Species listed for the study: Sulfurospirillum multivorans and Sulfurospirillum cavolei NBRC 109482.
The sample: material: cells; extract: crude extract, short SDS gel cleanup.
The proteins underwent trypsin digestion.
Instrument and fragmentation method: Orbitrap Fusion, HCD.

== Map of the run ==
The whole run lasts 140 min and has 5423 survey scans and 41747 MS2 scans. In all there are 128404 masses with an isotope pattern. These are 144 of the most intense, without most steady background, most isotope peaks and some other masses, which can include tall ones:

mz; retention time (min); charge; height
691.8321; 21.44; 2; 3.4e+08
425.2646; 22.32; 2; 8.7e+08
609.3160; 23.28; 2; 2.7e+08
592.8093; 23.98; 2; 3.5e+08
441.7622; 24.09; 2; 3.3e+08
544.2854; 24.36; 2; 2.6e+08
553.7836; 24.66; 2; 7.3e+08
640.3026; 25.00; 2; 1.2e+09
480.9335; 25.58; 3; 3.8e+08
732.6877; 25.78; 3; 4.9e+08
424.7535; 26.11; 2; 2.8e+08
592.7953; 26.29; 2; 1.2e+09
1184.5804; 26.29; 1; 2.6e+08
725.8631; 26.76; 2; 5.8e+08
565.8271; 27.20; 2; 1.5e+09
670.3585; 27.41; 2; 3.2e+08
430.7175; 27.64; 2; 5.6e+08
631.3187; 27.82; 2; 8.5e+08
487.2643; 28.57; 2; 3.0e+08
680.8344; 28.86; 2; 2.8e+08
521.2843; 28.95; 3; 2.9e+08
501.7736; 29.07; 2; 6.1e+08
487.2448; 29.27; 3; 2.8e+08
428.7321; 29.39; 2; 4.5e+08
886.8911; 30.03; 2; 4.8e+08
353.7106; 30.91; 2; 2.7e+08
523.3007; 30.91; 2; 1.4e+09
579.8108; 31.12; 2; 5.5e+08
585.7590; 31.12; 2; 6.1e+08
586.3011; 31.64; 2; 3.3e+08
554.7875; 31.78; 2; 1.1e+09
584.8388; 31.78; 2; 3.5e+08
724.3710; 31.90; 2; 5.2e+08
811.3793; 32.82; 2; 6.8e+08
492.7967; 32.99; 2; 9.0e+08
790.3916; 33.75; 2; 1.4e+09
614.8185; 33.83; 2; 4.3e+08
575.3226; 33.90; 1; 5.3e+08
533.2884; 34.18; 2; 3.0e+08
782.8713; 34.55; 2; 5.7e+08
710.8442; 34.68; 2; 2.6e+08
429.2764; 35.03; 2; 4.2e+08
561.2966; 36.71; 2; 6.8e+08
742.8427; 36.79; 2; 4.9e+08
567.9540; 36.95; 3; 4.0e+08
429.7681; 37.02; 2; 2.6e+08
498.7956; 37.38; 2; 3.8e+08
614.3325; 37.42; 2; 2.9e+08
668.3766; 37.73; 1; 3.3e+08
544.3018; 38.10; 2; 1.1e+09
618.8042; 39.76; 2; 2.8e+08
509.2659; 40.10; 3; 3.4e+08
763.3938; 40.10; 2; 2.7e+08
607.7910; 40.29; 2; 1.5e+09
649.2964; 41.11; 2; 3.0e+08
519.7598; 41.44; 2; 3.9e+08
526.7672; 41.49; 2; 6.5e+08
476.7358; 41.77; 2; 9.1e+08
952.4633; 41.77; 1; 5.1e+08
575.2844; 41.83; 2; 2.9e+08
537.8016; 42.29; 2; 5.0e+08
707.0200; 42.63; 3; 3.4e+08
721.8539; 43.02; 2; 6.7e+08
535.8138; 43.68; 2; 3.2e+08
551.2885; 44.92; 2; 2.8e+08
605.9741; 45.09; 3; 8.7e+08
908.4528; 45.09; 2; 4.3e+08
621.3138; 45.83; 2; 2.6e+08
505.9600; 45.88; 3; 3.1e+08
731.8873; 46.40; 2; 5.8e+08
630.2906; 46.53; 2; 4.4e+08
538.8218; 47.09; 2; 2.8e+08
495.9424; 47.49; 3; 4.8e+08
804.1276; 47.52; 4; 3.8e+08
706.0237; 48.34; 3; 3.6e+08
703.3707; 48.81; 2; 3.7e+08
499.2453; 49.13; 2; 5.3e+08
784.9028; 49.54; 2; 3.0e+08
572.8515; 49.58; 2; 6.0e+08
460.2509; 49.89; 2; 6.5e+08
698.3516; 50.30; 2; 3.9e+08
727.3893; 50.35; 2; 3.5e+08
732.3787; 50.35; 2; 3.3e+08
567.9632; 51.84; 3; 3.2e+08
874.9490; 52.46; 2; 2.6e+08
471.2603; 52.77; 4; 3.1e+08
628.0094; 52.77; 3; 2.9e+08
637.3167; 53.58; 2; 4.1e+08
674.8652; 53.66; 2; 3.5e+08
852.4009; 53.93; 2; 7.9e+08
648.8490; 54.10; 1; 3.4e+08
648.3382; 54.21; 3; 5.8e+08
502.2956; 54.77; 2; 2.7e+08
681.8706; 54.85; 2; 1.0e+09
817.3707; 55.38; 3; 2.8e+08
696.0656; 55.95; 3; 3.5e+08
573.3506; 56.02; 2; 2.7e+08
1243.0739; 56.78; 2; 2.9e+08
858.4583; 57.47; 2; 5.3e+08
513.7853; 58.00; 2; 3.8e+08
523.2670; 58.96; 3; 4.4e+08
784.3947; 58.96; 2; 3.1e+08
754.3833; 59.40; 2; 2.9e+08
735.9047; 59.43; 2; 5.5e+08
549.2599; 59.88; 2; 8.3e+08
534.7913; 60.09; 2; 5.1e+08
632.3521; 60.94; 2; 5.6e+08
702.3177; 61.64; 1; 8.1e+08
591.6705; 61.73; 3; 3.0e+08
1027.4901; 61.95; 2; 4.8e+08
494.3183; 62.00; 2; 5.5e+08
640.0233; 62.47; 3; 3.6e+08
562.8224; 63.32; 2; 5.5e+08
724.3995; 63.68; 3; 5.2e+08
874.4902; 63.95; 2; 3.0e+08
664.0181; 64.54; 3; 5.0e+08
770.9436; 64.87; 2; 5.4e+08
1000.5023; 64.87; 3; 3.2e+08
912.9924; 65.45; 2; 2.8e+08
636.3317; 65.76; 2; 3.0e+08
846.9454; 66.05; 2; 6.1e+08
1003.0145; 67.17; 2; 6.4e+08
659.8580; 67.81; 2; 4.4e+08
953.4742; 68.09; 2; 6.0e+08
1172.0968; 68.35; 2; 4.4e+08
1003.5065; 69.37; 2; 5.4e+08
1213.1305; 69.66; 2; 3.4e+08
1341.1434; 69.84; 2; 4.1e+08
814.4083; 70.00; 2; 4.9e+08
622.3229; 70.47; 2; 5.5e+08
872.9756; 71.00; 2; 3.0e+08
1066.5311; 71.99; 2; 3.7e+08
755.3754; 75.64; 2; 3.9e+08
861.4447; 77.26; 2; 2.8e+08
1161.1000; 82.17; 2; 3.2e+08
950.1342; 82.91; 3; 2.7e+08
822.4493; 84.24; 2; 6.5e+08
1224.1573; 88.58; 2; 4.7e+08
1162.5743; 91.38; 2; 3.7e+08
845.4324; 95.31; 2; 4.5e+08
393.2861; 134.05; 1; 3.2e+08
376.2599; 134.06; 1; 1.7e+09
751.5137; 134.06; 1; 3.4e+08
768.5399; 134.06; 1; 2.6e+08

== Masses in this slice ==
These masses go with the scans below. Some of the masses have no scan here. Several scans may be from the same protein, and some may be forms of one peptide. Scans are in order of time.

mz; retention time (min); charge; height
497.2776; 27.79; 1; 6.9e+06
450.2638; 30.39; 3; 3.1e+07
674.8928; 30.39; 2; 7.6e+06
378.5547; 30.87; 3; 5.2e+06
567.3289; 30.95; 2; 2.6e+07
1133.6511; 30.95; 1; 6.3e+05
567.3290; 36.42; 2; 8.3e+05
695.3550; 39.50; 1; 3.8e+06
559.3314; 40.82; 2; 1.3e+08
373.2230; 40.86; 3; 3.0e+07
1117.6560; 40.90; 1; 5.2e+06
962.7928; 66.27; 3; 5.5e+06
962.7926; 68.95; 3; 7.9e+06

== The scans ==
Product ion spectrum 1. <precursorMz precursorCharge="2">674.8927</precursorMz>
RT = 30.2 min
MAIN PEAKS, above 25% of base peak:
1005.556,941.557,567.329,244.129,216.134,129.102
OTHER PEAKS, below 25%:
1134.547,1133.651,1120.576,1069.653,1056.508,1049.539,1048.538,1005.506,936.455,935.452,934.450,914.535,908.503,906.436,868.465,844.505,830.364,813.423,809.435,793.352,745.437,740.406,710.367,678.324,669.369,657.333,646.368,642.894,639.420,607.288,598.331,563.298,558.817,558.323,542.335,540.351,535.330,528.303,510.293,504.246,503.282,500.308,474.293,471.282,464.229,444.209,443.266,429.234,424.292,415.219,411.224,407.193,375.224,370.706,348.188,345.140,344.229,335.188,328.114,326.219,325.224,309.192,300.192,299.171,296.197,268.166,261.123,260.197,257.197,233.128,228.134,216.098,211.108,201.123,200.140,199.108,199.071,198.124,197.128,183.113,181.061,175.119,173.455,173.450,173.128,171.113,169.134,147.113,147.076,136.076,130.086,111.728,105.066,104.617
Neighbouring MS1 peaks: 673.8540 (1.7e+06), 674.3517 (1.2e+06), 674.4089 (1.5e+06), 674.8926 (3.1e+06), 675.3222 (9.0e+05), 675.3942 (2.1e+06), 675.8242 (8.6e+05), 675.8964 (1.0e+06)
Fragment annotation: 175.119: y1; 464.229: y4; 563.298: y5; 710.367: y6; 809.435: y7; 908.503: y8; 1005.556: y9; 503.282: y9²⁺; 1133.651: y10; 567.329: y10²⁺; 216.134: b2; 344.229: b3; 540.351: b5; 639.420: b6; 646.368: y6-CH4SO; 745.437: y7-CH4SO; 844.505: y8-CH4SO; 941.557: y9-CH4SO; 471.282: y9-CH4SO²⁺; 1069.653: y10-CH4SO; 535.330: y10-CH4SO²⁺; 558.817: y10-NH3²⁺; 198.124: b2-H2O; 199.108: b2-NH3; 326.219: b3-H2O; 642.894: p-CH4SO²⁺; 296.197: internal PVV; 325.224: internal KPV; 424.292: internal KPVV; 443.266: internal PVVF; 542.335: internal PVVFV
Sequence: SKKPVVFVAAM[Oxidation]R
Match confidence: confident

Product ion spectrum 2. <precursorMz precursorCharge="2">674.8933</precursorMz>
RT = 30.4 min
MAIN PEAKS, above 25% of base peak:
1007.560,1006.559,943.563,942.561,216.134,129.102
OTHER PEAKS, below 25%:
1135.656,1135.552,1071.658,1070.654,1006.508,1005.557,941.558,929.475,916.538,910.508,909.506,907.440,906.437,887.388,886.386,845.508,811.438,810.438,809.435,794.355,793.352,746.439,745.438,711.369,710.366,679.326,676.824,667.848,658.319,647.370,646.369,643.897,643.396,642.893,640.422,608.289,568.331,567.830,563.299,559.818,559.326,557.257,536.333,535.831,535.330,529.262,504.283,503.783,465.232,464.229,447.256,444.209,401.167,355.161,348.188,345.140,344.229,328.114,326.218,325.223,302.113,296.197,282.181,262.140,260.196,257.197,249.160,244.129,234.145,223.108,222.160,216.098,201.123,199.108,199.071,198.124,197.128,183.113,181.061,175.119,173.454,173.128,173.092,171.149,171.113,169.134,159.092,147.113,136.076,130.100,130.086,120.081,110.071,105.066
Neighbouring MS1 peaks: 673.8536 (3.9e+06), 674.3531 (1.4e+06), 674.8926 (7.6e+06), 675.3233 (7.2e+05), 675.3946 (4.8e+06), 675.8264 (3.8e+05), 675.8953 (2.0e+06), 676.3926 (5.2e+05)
The same precursor as scan 1 and at about the same time. The peaks in common include that scan's b2, b3, y1, y4, y5, y6, y7 and y9.
Fragment annotation: 175.119: y1; 464.229: y4; 563.299: y5; 710.366: y6; 809.435: y7; 1005.557: y9; 216.134: b2; 344.229: b3; 646.369: y6-CH4SO; 745.438: y7-CH4SO; 941.558: y9-CH4SO; 198.124: b2-H2O; 199.108: b2-NH3; 326.218: b3-H2O; 642.893: p-CH4SO²⁺; 120.081: immonium F; 643.396: p-CH4SO²⁺ isotope
Sequence: SKKPVVFVAAM[Oxidation]R
Match confidence: probable

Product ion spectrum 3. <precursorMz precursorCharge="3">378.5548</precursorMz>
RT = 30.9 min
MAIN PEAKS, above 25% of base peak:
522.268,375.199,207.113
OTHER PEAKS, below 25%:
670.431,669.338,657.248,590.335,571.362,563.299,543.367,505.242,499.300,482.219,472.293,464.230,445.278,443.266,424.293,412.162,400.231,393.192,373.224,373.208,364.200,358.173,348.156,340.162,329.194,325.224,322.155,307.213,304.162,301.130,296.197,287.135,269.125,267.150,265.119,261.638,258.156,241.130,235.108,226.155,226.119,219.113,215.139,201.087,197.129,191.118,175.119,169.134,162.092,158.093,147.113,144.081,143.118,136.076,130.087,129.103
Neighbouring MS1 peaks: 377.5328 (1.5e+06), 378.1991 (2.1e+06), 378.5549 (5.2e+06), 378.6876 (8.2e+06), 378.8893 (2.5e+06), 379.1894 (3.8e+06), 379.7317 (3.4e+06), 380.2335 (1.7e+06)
Relative to scan 1, this peptide measures about 215.13 Da lighter. The peaks in common include that scan's y1, y4 and y5. Moved by the same mass: scan 1's b5 to 325.224 (b3 here), b6 to 424.293 (b4 here).
Fragment annotation: 175.119: y1; 322.155: y2; 393.192: y3; 464.230: y4; 563.299: y5; 226.155: b2; 325.224: b3; 424.293: b4; 571.362: b5; 670.431: b6; 158.093: y1-NH3; 258.156: y2-CH4SO; 329.194: y3-CH4SO; 400.231: y4-CH4SO; 499.300: y5-CH4SO; 307.213: b3-H2O; 543.367: a5
Sequence: KPVVFVAAM[Oxidation]R
Match confidence: confident

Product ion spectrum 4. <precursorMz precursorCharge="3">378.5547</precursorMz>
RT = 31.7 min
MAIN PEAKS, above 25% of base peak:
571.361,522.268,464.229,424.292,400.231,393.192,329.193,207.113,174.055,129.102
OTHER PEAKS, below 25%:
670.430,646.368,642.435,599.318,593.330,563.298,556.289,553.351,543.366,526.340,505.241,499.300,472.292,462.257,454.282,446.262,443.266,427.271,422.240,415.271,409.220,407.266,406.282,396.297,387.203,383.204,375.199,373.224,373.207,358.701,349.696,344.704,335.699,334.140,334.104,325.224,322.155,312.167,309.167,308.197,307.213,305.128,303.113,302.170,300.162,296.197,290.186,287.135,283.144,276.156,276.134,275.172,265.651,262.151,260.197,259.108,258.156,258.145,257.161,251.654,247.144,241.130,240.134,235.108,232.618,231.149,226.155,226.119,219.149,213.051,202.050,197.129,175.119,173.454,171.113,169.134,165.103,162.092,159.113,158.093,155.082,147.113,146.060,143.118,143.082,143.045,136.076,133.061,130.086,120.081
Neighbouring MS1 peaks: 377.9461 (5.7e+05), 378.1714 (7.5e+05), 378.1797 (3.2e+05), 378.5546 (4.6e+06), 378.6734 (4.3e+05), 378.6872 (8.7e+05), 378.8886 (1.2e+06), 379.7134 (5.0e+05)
Same precursor as scan 3. Recurring here: scan 3's b4, b5, b6, y1, y2, y3, y4 and y5.
Fragment annotation: 175.119: y1; 322.155: y2; 393.192: y3; 464.229: y4; 232.618: y4²⁺; 563.298: y5; 226.155: b2; 325.224: b3; 424.292: b4; 571.361: b5; 670.430: b6; 158.093: y1-NH3; 258.156: y2-CH4SO; 305.128: y2-NH3; 329.193: y3-CH4SO; 400.231: y4-CH4SO; 499.300: y5-CH4SO; 646.368: y6-CH4SO; 307.213: b3-H2O; 308.197: b3-NH3; 406.282: b4-H2O; 407.266: b4-NH3; 553.351: b5-H2O; 396.297: a4; 543.366: a5; 642.435: a6; 296.197: internal PVV; 443.266: internal PVVF; 120.081: immonium F
Sequence: KPVVFVAAM[Oxidation]R
Match confidence: confident

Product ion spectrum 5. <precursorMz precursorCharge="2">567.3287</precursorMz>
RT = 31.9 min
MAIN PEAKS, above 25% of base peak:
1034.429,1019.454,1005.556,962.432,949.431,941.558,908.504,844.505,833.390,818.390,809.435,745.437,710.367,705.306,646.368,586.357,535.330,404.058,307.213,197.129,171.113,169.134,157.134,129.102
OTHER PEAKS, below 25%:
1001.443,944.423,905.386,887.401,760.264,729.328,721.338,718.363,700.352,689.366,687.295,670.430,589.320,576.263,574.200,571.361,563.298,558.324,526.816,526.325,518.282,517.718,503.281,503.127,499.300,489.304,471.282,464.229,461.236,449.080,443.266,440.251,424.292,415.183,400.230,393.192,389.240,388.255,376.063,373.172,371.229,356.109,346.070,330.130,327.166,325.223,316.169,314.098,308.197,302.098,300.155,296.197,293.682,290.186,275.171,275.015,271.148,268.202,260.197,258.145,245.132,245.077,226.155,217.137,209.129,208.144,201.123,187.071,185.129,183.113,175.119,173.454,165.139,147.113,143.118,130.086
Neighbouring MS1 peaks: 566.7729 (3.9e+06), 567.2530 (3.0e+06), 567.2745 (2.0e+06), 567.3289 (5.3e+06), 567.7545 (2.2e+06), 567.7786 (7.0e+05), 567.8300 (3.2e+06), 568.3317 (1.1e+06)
The same neutral mass as scan 3, in a different charge state. Recurring here: scan 3's b3, b4, b5, b6, y1, y3, y4 and y5.
Fragment annotation: 175.119: y1; 393.192: y3; 464.229: y4; 563.298: y5; 710.367: y6; 809.435: y7; 908.504: y8; 1005.556: y9; 503.281: y9²⁺; 226.155: b2; 325.223: b3; 424.292: b4; 571.361: b5; 670.430: b6; 400.230: y4-CH4SO; 499.300: y5-CH4SO; 646.368: y6-CH4SO; 745.437: y7-CH4SO; 844.505: y8-CH4SO; 941.558: y9-CH4SO; 471.282: y9-CH4SO²⁺; 208.144: b2-H2O; 209.129: b2-NH3; 307.213: b3-H2O; 308.197: b3-NH3; 535.330: p-CH4SO²⁺; 558.324: p-H2O²⁺; 296.197: internal PVV; 443.266: internal PVVF
Sequence: KPVVFVAAM[Oxidation]R
Match confidence: confident
Further peaks fit a co-eluting peptide: ALMIEDGEQK (2+, m/z 567.28): 147.113: y1; 185.129: b2; 275.171: y2; 316.169: b3; 461.236: y4; 576.263: y5; 705.306: y6; 818.390: y7; 949.431: y8

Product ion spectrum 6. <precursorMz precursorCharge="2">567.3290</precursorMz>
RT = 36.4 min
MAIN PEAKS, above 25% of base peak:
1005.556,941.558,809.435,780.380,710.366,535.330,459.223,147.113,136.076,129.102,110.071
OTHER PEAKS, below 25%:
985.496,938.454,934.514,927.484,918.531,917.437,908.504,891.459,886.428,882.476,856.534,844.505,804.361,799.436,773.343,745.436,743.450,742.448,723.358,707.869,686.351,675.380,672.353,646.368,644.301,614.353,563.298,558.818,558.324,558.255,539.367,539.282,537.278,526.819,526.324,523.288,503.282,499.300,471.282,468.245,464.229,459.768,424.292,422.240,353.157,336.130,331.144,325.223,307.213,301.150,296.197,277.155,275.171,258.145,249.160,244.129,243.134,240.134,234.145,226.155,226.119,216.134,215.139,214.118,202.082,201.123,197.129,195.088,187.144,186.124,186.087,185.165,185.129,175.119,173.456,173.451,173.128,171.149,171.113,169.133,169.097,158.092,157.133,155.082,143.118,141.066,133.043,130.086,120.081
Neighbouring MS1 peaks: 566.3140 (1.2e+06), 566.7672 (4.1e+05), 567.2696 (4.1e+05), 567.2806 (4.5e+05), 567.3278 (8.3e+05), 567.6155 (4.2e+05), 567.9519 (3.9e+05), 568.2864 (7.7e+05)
Same precursor as scan 5, but 5 min later. The peaks in common include that scan's y1, y4, y5, y6, y7, y8, y9 and y9²⁺.
Fragment annotation: 175.119: y1; 464.229: y4; 563.298: y5; 710.366: y6; 809.435: y7; 908.504: y8; 1005.556: y9; 503.282: y9²⁺; 226.155: b2; 325.223: b3; 424.292: b4; 158.092: y1-NH3; 499.300: y5-CH4SO; 646.368: y6-CH4SO; 745.436: y7-CH4SO; 844.505: y8-CH4SO; 941.558: y9-CH4SO; 471.282: y9-CH4SO²⁺; 307.213: b3-H2O; 535.330: p-CH4SO²⁺; 558.324: p-H2O²⁺; 558.818: p-NH3²⁺; 120.081: immonium F
Sequence: KPVVFVAAM[Oxidation]R
Match confidence: confident
Further peaks fit a co-eluting peptide: VNPGYSVVLEGHTDSK (3+, m/z 567.95): 147.113: y1; 214.118: b2; 234.145: y2; 644.301: y6; 773.343: y7; 886.428: y8; 985.496: y9

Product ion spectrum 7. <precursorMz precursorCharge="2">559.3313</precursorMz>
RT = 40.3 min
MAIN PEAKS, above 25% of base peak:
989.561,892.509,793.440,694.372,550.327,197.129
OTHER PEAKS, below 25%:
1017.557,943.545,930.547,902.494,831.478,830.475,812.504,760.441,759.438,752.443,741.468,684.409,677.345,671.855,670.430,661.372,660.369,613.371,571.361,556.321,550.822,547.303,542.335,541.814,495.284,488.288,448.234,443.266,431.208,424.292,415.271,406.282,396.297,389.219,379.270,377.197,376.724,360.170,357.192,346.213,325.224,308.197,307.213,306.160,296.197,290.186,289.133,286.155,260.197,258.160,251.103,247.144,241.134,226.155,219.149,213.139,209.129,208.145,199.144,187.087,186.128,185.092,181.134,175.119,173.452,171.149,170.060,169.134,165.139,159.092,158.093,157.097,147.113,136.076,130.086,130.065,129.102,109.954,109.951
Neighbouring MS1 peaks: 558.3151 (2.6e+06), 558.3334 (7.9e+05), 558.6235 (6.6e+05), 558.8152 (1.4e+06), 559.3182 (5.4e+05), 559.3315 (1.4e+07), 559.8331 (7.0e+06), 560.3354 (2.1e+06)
Against scan 4, this peptide measures about 15.99 Da lighter. Shared peaks include that scan's b2, b3, b4, b5, b6 and y1. Shifted by that mass: that scan's y2 to 306.160, y3 to 377.197, y4 to 448.234, y5 to 547.303.
Fragment annotation: 175.119: y1; 306.160: y2; 377.197: y3; 448.234: y4; 547.303: y5; 694.372: y6; 793.440: y7; 892.509: y8; 989.561: y9; 495.284: y9²⁺; 226.155: b2; 325.224: b3; 424.292: b4; 571.361: b5; 670.430: b6; 741.468: b7; 812.504: b8; 943.545: b9; 158.093: y1-NH3; 289.133: y2-NH3; 360.170: y3-NH3; 431.208: y4-NH3; 677.345: y6-NH3; 208.145: b2-H2O; 209.129: b2-NH3; 307.213: b3-H2O; 308.197: b3-NH3; 406.282: b4-H2O; 396.297: a4; 550.327: p-H2O²⁺; 550.822: p-NH3²⁺; 169.134: internal PV-CO; 171.149: internal VV-CO; 197.129: internal PV; 199.144: internal VV; 219.149: internal VF-CO; 247.144: internal VF; 296.197: internal PVV; 346.213: internal VVF; 389.219: internal FVAA; 443.266: internal PVVF; 542.335: internal PVVFV; 613.371: internal PVVFVA
Sequence: KPVVFVAAMR
Match confidence: confident
Further peaks fit a co-eluting peptide: WVAVGTGNALK (2+, m/z 558.31): 147.113: y1; 260.197: y2; 286.155: b2; 357.192: b3; 660.369: y7; 759.438: y8; 830.475: y9

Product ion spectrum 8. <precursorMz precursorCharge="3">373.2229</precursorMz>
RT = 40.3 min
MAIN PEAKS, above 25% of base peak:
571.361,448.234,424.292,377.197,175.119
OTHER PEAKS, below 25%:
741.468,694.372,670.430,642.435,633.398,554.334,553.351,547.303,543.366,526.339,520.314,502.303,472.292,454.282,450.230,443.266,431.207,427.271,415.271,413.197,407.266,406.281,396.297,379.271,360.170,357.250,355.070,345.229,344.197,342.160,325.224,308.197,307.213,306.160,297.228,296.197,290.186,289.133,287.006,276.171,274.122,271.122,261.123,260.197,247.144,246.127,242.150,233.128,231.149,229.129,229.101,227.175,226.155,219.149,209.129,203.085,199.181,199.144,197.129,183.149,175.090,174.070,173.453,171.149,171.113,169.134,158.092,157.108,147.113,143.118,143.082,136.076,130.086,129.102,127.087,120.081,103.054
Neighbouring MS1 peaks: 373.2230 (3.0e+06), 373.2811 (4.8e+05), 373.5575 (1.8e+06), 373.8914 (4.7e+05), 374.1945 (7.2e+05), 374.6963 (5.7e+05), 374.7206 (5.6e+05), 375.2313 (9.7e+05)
Same neutral mass as scan 7, at another charge and at about the same time. Shared peaks include that scan's b6, b7, y1, y2, y3, y4, y5 and y6.
Fragment annotation: 175.119: y1; 306.160: y2; 377.197: y3; 448.234: y4; 547.303: y5; 694.372: y6; 226.155: b2; 325.224: b3; 424.292: b4; 571.361: b5; 670.430: b6; 741.468: b7; 157.108: y1-H2O; 158.092: y1-NH3; 289.133: y2-NH3; 360.170: y3-NH3; 431.207: y4-NH3; 209.129: b2-NH3; 307.213: b3-H2O; 308.197: b3-NH3; 406.281: b4-H2O; 407.266: b4-NH3; 553.351: b5-H2O; 554.334: b5-NH3; 297.228: a3; 396.297: a4; 543.366: a5; 642.435: a6; 143.082: internal AA; 143.118: internal VA-CO; 169.134: internal PV-CO; 171.113: internal VA; 171.149: internal VV-CO; 175.090: internal AM-CO; 197.129: internal PV; 199.144: internal VV; 203.085: internal AM; 219.149: internal VF-CO; 242.150: internal VAA; 247.144: internal VF; 274.122: internal AAM; 296.197: internal PVV; 443.266: internal PVVF; 120.081: immonium F
Sequence: KPVVFVAAMR
Match confidence: confident

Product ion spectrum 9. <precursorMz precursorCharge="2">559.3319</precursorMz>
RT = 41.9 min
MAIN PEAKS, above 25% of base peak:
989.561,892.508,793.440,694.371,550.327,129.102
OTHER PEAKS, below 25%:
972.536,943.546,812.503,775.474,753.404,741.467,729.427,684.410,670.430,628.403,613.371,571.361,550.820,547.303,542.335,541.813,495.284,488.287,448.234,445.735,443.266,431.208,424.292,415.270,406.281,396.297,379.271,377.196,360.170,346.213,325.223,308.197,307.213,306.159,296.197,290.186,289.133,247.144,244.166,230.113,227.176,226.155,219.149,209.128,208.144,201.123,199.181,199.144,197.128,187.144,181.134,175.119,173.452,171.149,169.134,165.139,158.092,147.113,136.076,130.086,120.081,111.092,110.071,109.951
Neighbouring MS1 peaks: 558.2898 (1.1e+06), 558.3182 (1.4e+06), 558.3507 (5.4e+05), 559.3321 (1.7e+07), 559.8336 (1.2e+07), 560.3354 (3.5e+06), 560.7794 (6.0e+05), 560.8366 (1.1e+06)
The same precursor as scan 7, but 2 min later. Shared peaks include that scan's y3, y4, y5, y6, y7, y8, y9 and y9²⁺.
Fragment annotation: 175.119: y1; 306.159: y2; 377.196: y3; 448.234: y4; 547.303: y5; 694.371: y6; 793.440: y7; 892.508: y8; 989.561: y9; 495.284: y9²⁺; 226.155: b2; 325.223: b3; 424.292: b4; 571.361: b5; 670.430: b6; 741.467: b7; 812.503: b8; 943.546: b9; 158.092: y1-NH3; 289.133: y2-NH3; 360.170: y3-NH3; 431.208: y4-NH3; 972.536: y9-NH3; 208.144: b2-H2O; 209.128: b2-NH3; 307.213: b3-H2O; 308.197: b3-NH3; 406.281: b4-H2O; 396.297: a4; 550.327: p-H2O²⁺; 550.820: p-NH3²⁺; 169.134: internal PV-CO; 171.149: internal VV-CO; 197.128: internal PV; 199.144: internal VV; 219.149: internal VF-CO; 247.144: internal VF; 296.197: internal PVV; 346.213: internal VVF; 443.266: internal PVVF; 542.335: internal PVVFV; 613.371: internal PVVFVA; 120.081: immonium F
Sequence: KPVVFVAAMR
Match confidence: confident

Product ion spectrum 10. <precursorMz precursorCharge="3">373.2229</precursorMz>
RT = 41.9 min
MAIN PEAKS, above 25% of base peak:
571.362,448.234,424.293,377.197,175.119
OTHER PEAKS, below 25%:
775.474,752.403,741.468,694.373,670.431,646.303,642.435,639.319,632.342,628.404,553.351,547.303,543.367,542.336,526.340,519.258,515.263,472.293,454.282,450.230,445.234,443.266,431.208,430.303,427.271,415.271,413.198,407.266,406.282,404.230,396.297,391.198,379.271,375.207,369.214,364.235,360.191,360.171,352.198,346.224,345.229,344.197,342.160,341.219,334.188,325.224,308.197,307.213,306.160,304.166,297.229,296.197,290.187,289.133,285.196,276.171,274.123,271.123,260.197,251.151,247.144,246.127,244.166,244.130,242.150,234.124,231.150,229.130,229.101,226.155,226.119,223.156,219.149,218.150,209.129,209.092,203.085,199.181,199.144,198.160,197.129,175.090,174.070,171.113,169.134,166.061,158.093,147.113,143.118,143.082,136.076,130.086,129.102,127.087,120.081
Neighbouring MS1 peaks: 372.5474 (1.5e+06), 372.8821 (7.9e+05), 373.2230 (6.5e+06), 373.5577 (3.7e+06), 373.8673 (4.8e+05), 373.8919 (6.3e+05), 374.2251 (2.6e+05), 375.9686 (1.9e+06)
The same precursor as scan 8, but 2 min later. The peaks in common include scan 8's b6, b7, y1, y2, y3, y4, y5 and y6.
Fragment annotation: 175.119: y1; 306.160: y2; 377.197: y3; 448.234: y4; 547.303: y5; 694.373: y6; 226.155: b2; 325.224: b3; 424.293: b4; 571.362: b5; 670.431: b6; 741.468: b7; 158.093: y1-NH3; 289.133: y2-NH3; 360.171: y3-NH3; 431.208: y4-NH3; 209.129: b2-NH3; 307.213: b3-H2O; 308.197: b3-NH3; 406.282: b4-H2O; 407.266: b4-NH3; 553.351: b5-H2O; 198.160: a2; 297.229: a3; 396.297: a4; 543.367: a5; 642.435: a6; 143.082: internal AA; 143.118: internal VA-CO; 169.134: internal PV-CO; 171.113: internal VA; 175.090: internal AM-CO; 197.129: internal PV; 199.144: internal VV; 203.085: internal AM; 219.149: internal VF-CO; 242.150: internal VAA; 247.144: internal VF; 274.123: internal AAM; 296.197: internal PVV; 443.266: internal PVVF; 542.336: internal PVVFV; 120.081: immonium F
Sequence: KPVVFVAAMR
Match confidence: confident

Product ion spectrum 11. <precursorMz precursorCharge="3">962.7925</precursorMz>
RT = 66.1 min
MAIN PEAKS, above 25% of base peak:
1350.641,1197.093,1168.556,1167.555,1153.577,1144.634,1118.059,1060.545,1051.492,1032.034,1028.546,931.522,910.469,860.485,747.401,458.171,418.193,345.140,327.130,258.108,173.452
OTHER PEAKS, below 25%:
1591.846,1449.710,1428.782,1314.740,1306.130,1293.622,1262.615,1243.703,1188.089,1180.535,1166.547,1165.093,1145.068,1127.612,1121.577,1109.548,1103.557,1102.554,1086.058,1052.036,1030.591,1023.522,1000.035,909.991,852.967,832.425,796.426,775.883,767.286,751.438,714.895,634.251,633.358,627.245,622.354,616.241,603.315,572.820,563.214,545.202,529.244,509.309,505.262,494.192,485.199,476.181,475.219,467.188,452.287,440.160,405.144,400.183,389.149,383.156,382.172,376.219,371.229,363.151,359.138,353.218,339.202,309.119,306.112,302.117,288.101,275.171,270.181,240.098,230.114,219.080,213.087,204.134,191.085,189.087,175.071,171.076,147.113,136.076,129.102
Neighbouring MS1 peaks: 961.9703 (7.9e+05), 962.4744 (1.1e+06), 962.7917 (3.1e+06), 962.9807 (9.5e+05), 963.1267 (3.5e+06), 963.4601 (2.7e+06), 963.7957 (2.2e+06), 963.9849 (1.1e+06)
Fragment annotation: 147.113: y1; 204.134: y2; 275.171: y3; 376.219: y4; 505.262: y5; 633.358: y6; 747.401: y7; 860.485: y8; 931.522: y9; 1030.591: y10; 1144.634: y11; 572.820: y11²⁺; 1243.703: y12; 622.354: y12²⁺; 1314.740: y13; 1428.782: y14; 714.895: y14²⁺; 1591.846: y15; 796.426: y15²⁺; 852.967: y16²⁺; 909.991: y17²⁺; 1032.034: y19²⁺; 1060.545: y20²⁺; 1118.059: y21²⁺; 1153.577: y22²⁺; 1197.093: y23²⁺; 1262.615: y24²⁺; 1306.130: y25²⁺; 175.071: b2; 363.151: b4; 494.192: b5; 767.286: b8; 129.102: y1-H2O; 1127.612: y11-NH3; 1000.035: y19-CH4SO²⁺; 1023.522: y19-NH3²⁺; 1028.546: y20-CH4SO²⁺; 1052.036: y20-NH3²⁺; 1086.058: y21-CH4SO²⁺; 1109.548: y21-NH3²⁺; 1121.577: y22-CH4SO²⁺; 1145.068: y22-NH3²⁺; 1165.093: y23-CH4SO²⁺; 1188.089: y23-H2O²⁺; 258.108: b3-H2O; 345.140: b4-H2O; 476.181: b5-H2O; 563.214: b6-H2O; 634.251: b7-H2O; 171.076: internal ST-H2O; 189.087: internal ST; 191.085: internal SM-CO; 219.080: internal SM; 230.114: internal TAG; 288.101: internal SMS-H2O; 302.117: internal GPM[Oxidation]; 306.112: internal SMS; 359.138: internal PM[Oxidation]N; 405.144: internal MSAD; 136.076: immonium Y
Sequence: SSTSMSADGPM[Oxidation]NLYNAVNVAINKETAGK
Match confidence: confident

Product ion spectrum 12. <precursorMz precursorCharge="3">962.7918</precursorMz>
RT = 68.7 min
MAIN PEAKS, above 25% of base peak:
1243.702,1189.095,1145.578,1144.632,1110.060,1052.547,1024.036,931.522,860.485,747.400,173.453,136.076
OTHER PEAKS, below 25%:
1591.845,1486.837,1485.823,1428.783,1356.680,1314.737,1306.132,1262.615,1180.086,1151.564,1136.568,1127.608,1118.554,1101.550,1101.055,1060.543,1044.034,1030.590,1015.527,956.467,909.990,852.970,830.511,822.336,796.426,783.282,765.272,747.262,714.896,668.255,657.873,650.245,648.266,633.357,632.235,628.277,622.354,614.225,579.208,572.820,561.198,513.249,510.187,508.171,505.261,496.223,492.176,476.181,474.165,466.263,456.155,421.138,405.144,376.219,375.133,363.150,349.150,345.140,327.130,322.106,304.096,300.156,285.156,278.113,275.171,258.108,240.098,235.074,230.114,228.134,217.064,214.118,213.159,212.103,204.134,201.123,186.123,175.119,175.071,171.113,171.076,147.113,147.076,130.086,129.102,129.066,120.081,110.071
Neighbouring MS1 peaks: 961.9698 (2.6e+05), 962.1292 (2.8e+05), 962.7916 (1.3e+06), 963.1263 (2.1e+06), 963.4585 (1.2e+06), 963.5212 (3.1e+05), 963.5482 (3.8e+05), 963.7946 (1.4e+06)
Same precursor as scan 11, but 3 min later. A modification may sit on another residue here, which would move the fragments between the two sites. Recurring here: that scan's y14, y14²⁺, y15, y15²⁺, y16²⁺, y17²⁺, y24²⁺ and y25²⁺.
Fragment annotation: 147.113: y1; 204.134: y2; 275.171: y3; 376.219: y4; 505.261: y5; 633.357: y6; 747.400: y7; 860.485: y8; 931.522: y9; 466.263: y9²⁺; 1030.590: y10; 1144.632: y11; 572.820: y11²⁺; 1243.702: y12; 622.354: y12²⁺; 1314.737: y13; 657.873: y13²⁺; 1428.783: y14; 714.896: y14²⁺; 1591.845: y15; 796.426: y15²⁺; 852.970: y16²⁺; 909.990: y17²⁺; 1024.036: y19²⁺; 1052.547: y20²⁺; 1110.060: y21²⁺; 1145.578: y22²⁺; 1189.095: y23²⁺; 1262.615: y24²⁺; 1306.132: y25²⁺; 175.071: b2; 363.150: b4; 510.187: b5; 668.255: b7; 783.282: b8; 129.102: y1-H2O; 130.086: y1-NH3; 186.123: y2-H2O; 1127.608: y11-NH3; 1015.527: y19-NH3²⁺; 1044.034: y20-NH3²⁺; 1101.055: y21-H2O²⁺; 1101.550: y21-NH3²⁺; 1136.568: y22-H2O²⁺; 1180.086: y23-H2O²⁺; 258.108: b3-H2O; 345.140: b4-H2O; 492.176: b5-H2O; 579.208: b6-H2O; 650.245: b7-H2O; 765.272: b8-H2O; 147.076: a2; 129.066: internal AG; 171.113: internal AV; 212.103: internal TAG-H2O; 214.118: internal VN; 217.064: internal SM[Oxidation]-H2O; 228.134: internal NL; 230.114: internal TAG; 235.074: internal SM[Oxidation]; 278.113: internal YN; 285.156: internal NAV; 304.096: internal SM[Oxidation]S-H2O; 322.106: internal SM[Oxidation]S; 349.150: internal YNA; 421.138: internal M[Oxidation]SAD; 136.076: immonium Y
Sequence: SSTSM[Oxidation]SADGPMNLYNAVNVAINKETAGK
Match confidence: confident

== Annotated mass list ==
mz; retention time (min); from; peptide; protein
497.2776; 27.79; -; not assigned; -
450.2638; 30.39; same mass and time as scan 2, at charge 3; SKKPVVFVAAM[Oxidation]R; ansA
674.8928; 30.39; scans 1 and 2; SKKPVVFVAAM[Oxidation]R; ansA
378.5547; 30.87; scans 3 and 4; KPVVFVAAM[Oxidation]R; ansA
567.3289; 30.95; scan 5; KPVVFVAAM[Oxidation]R; ansA
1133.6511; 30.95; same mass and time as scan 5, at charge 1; KPVVFVAAM[Oxidation]R; ansA
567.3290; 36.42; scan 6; KPVVFVAAM[Oxidation]R; ansA
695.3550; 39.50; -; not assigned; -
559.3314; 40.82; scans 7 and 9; KPVVFVAAMR; ansA
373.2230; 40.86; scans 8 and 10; KPVVFVAAMR; ansA
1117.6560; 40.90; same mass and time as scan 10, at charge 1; KPVVFVAAMR; ansA
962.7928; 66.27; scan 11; SSTSMSADGPM[Oxidation]NLYNAVNVAINKETAGK; ansA
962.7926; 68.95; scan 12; SSTSM[Oxidation]SADGPMNLYNAVNVAINKETAGK; ansA

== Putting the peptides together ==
- Scans 1, 2, 3, 4, 5, 6, 7, 8, 9, 10, 11 and 12: 3 peptides of L-asparagine amidohydrolase (ansA, A0AA86AQI4). These scans cover residues 127-166 of its 348 residues.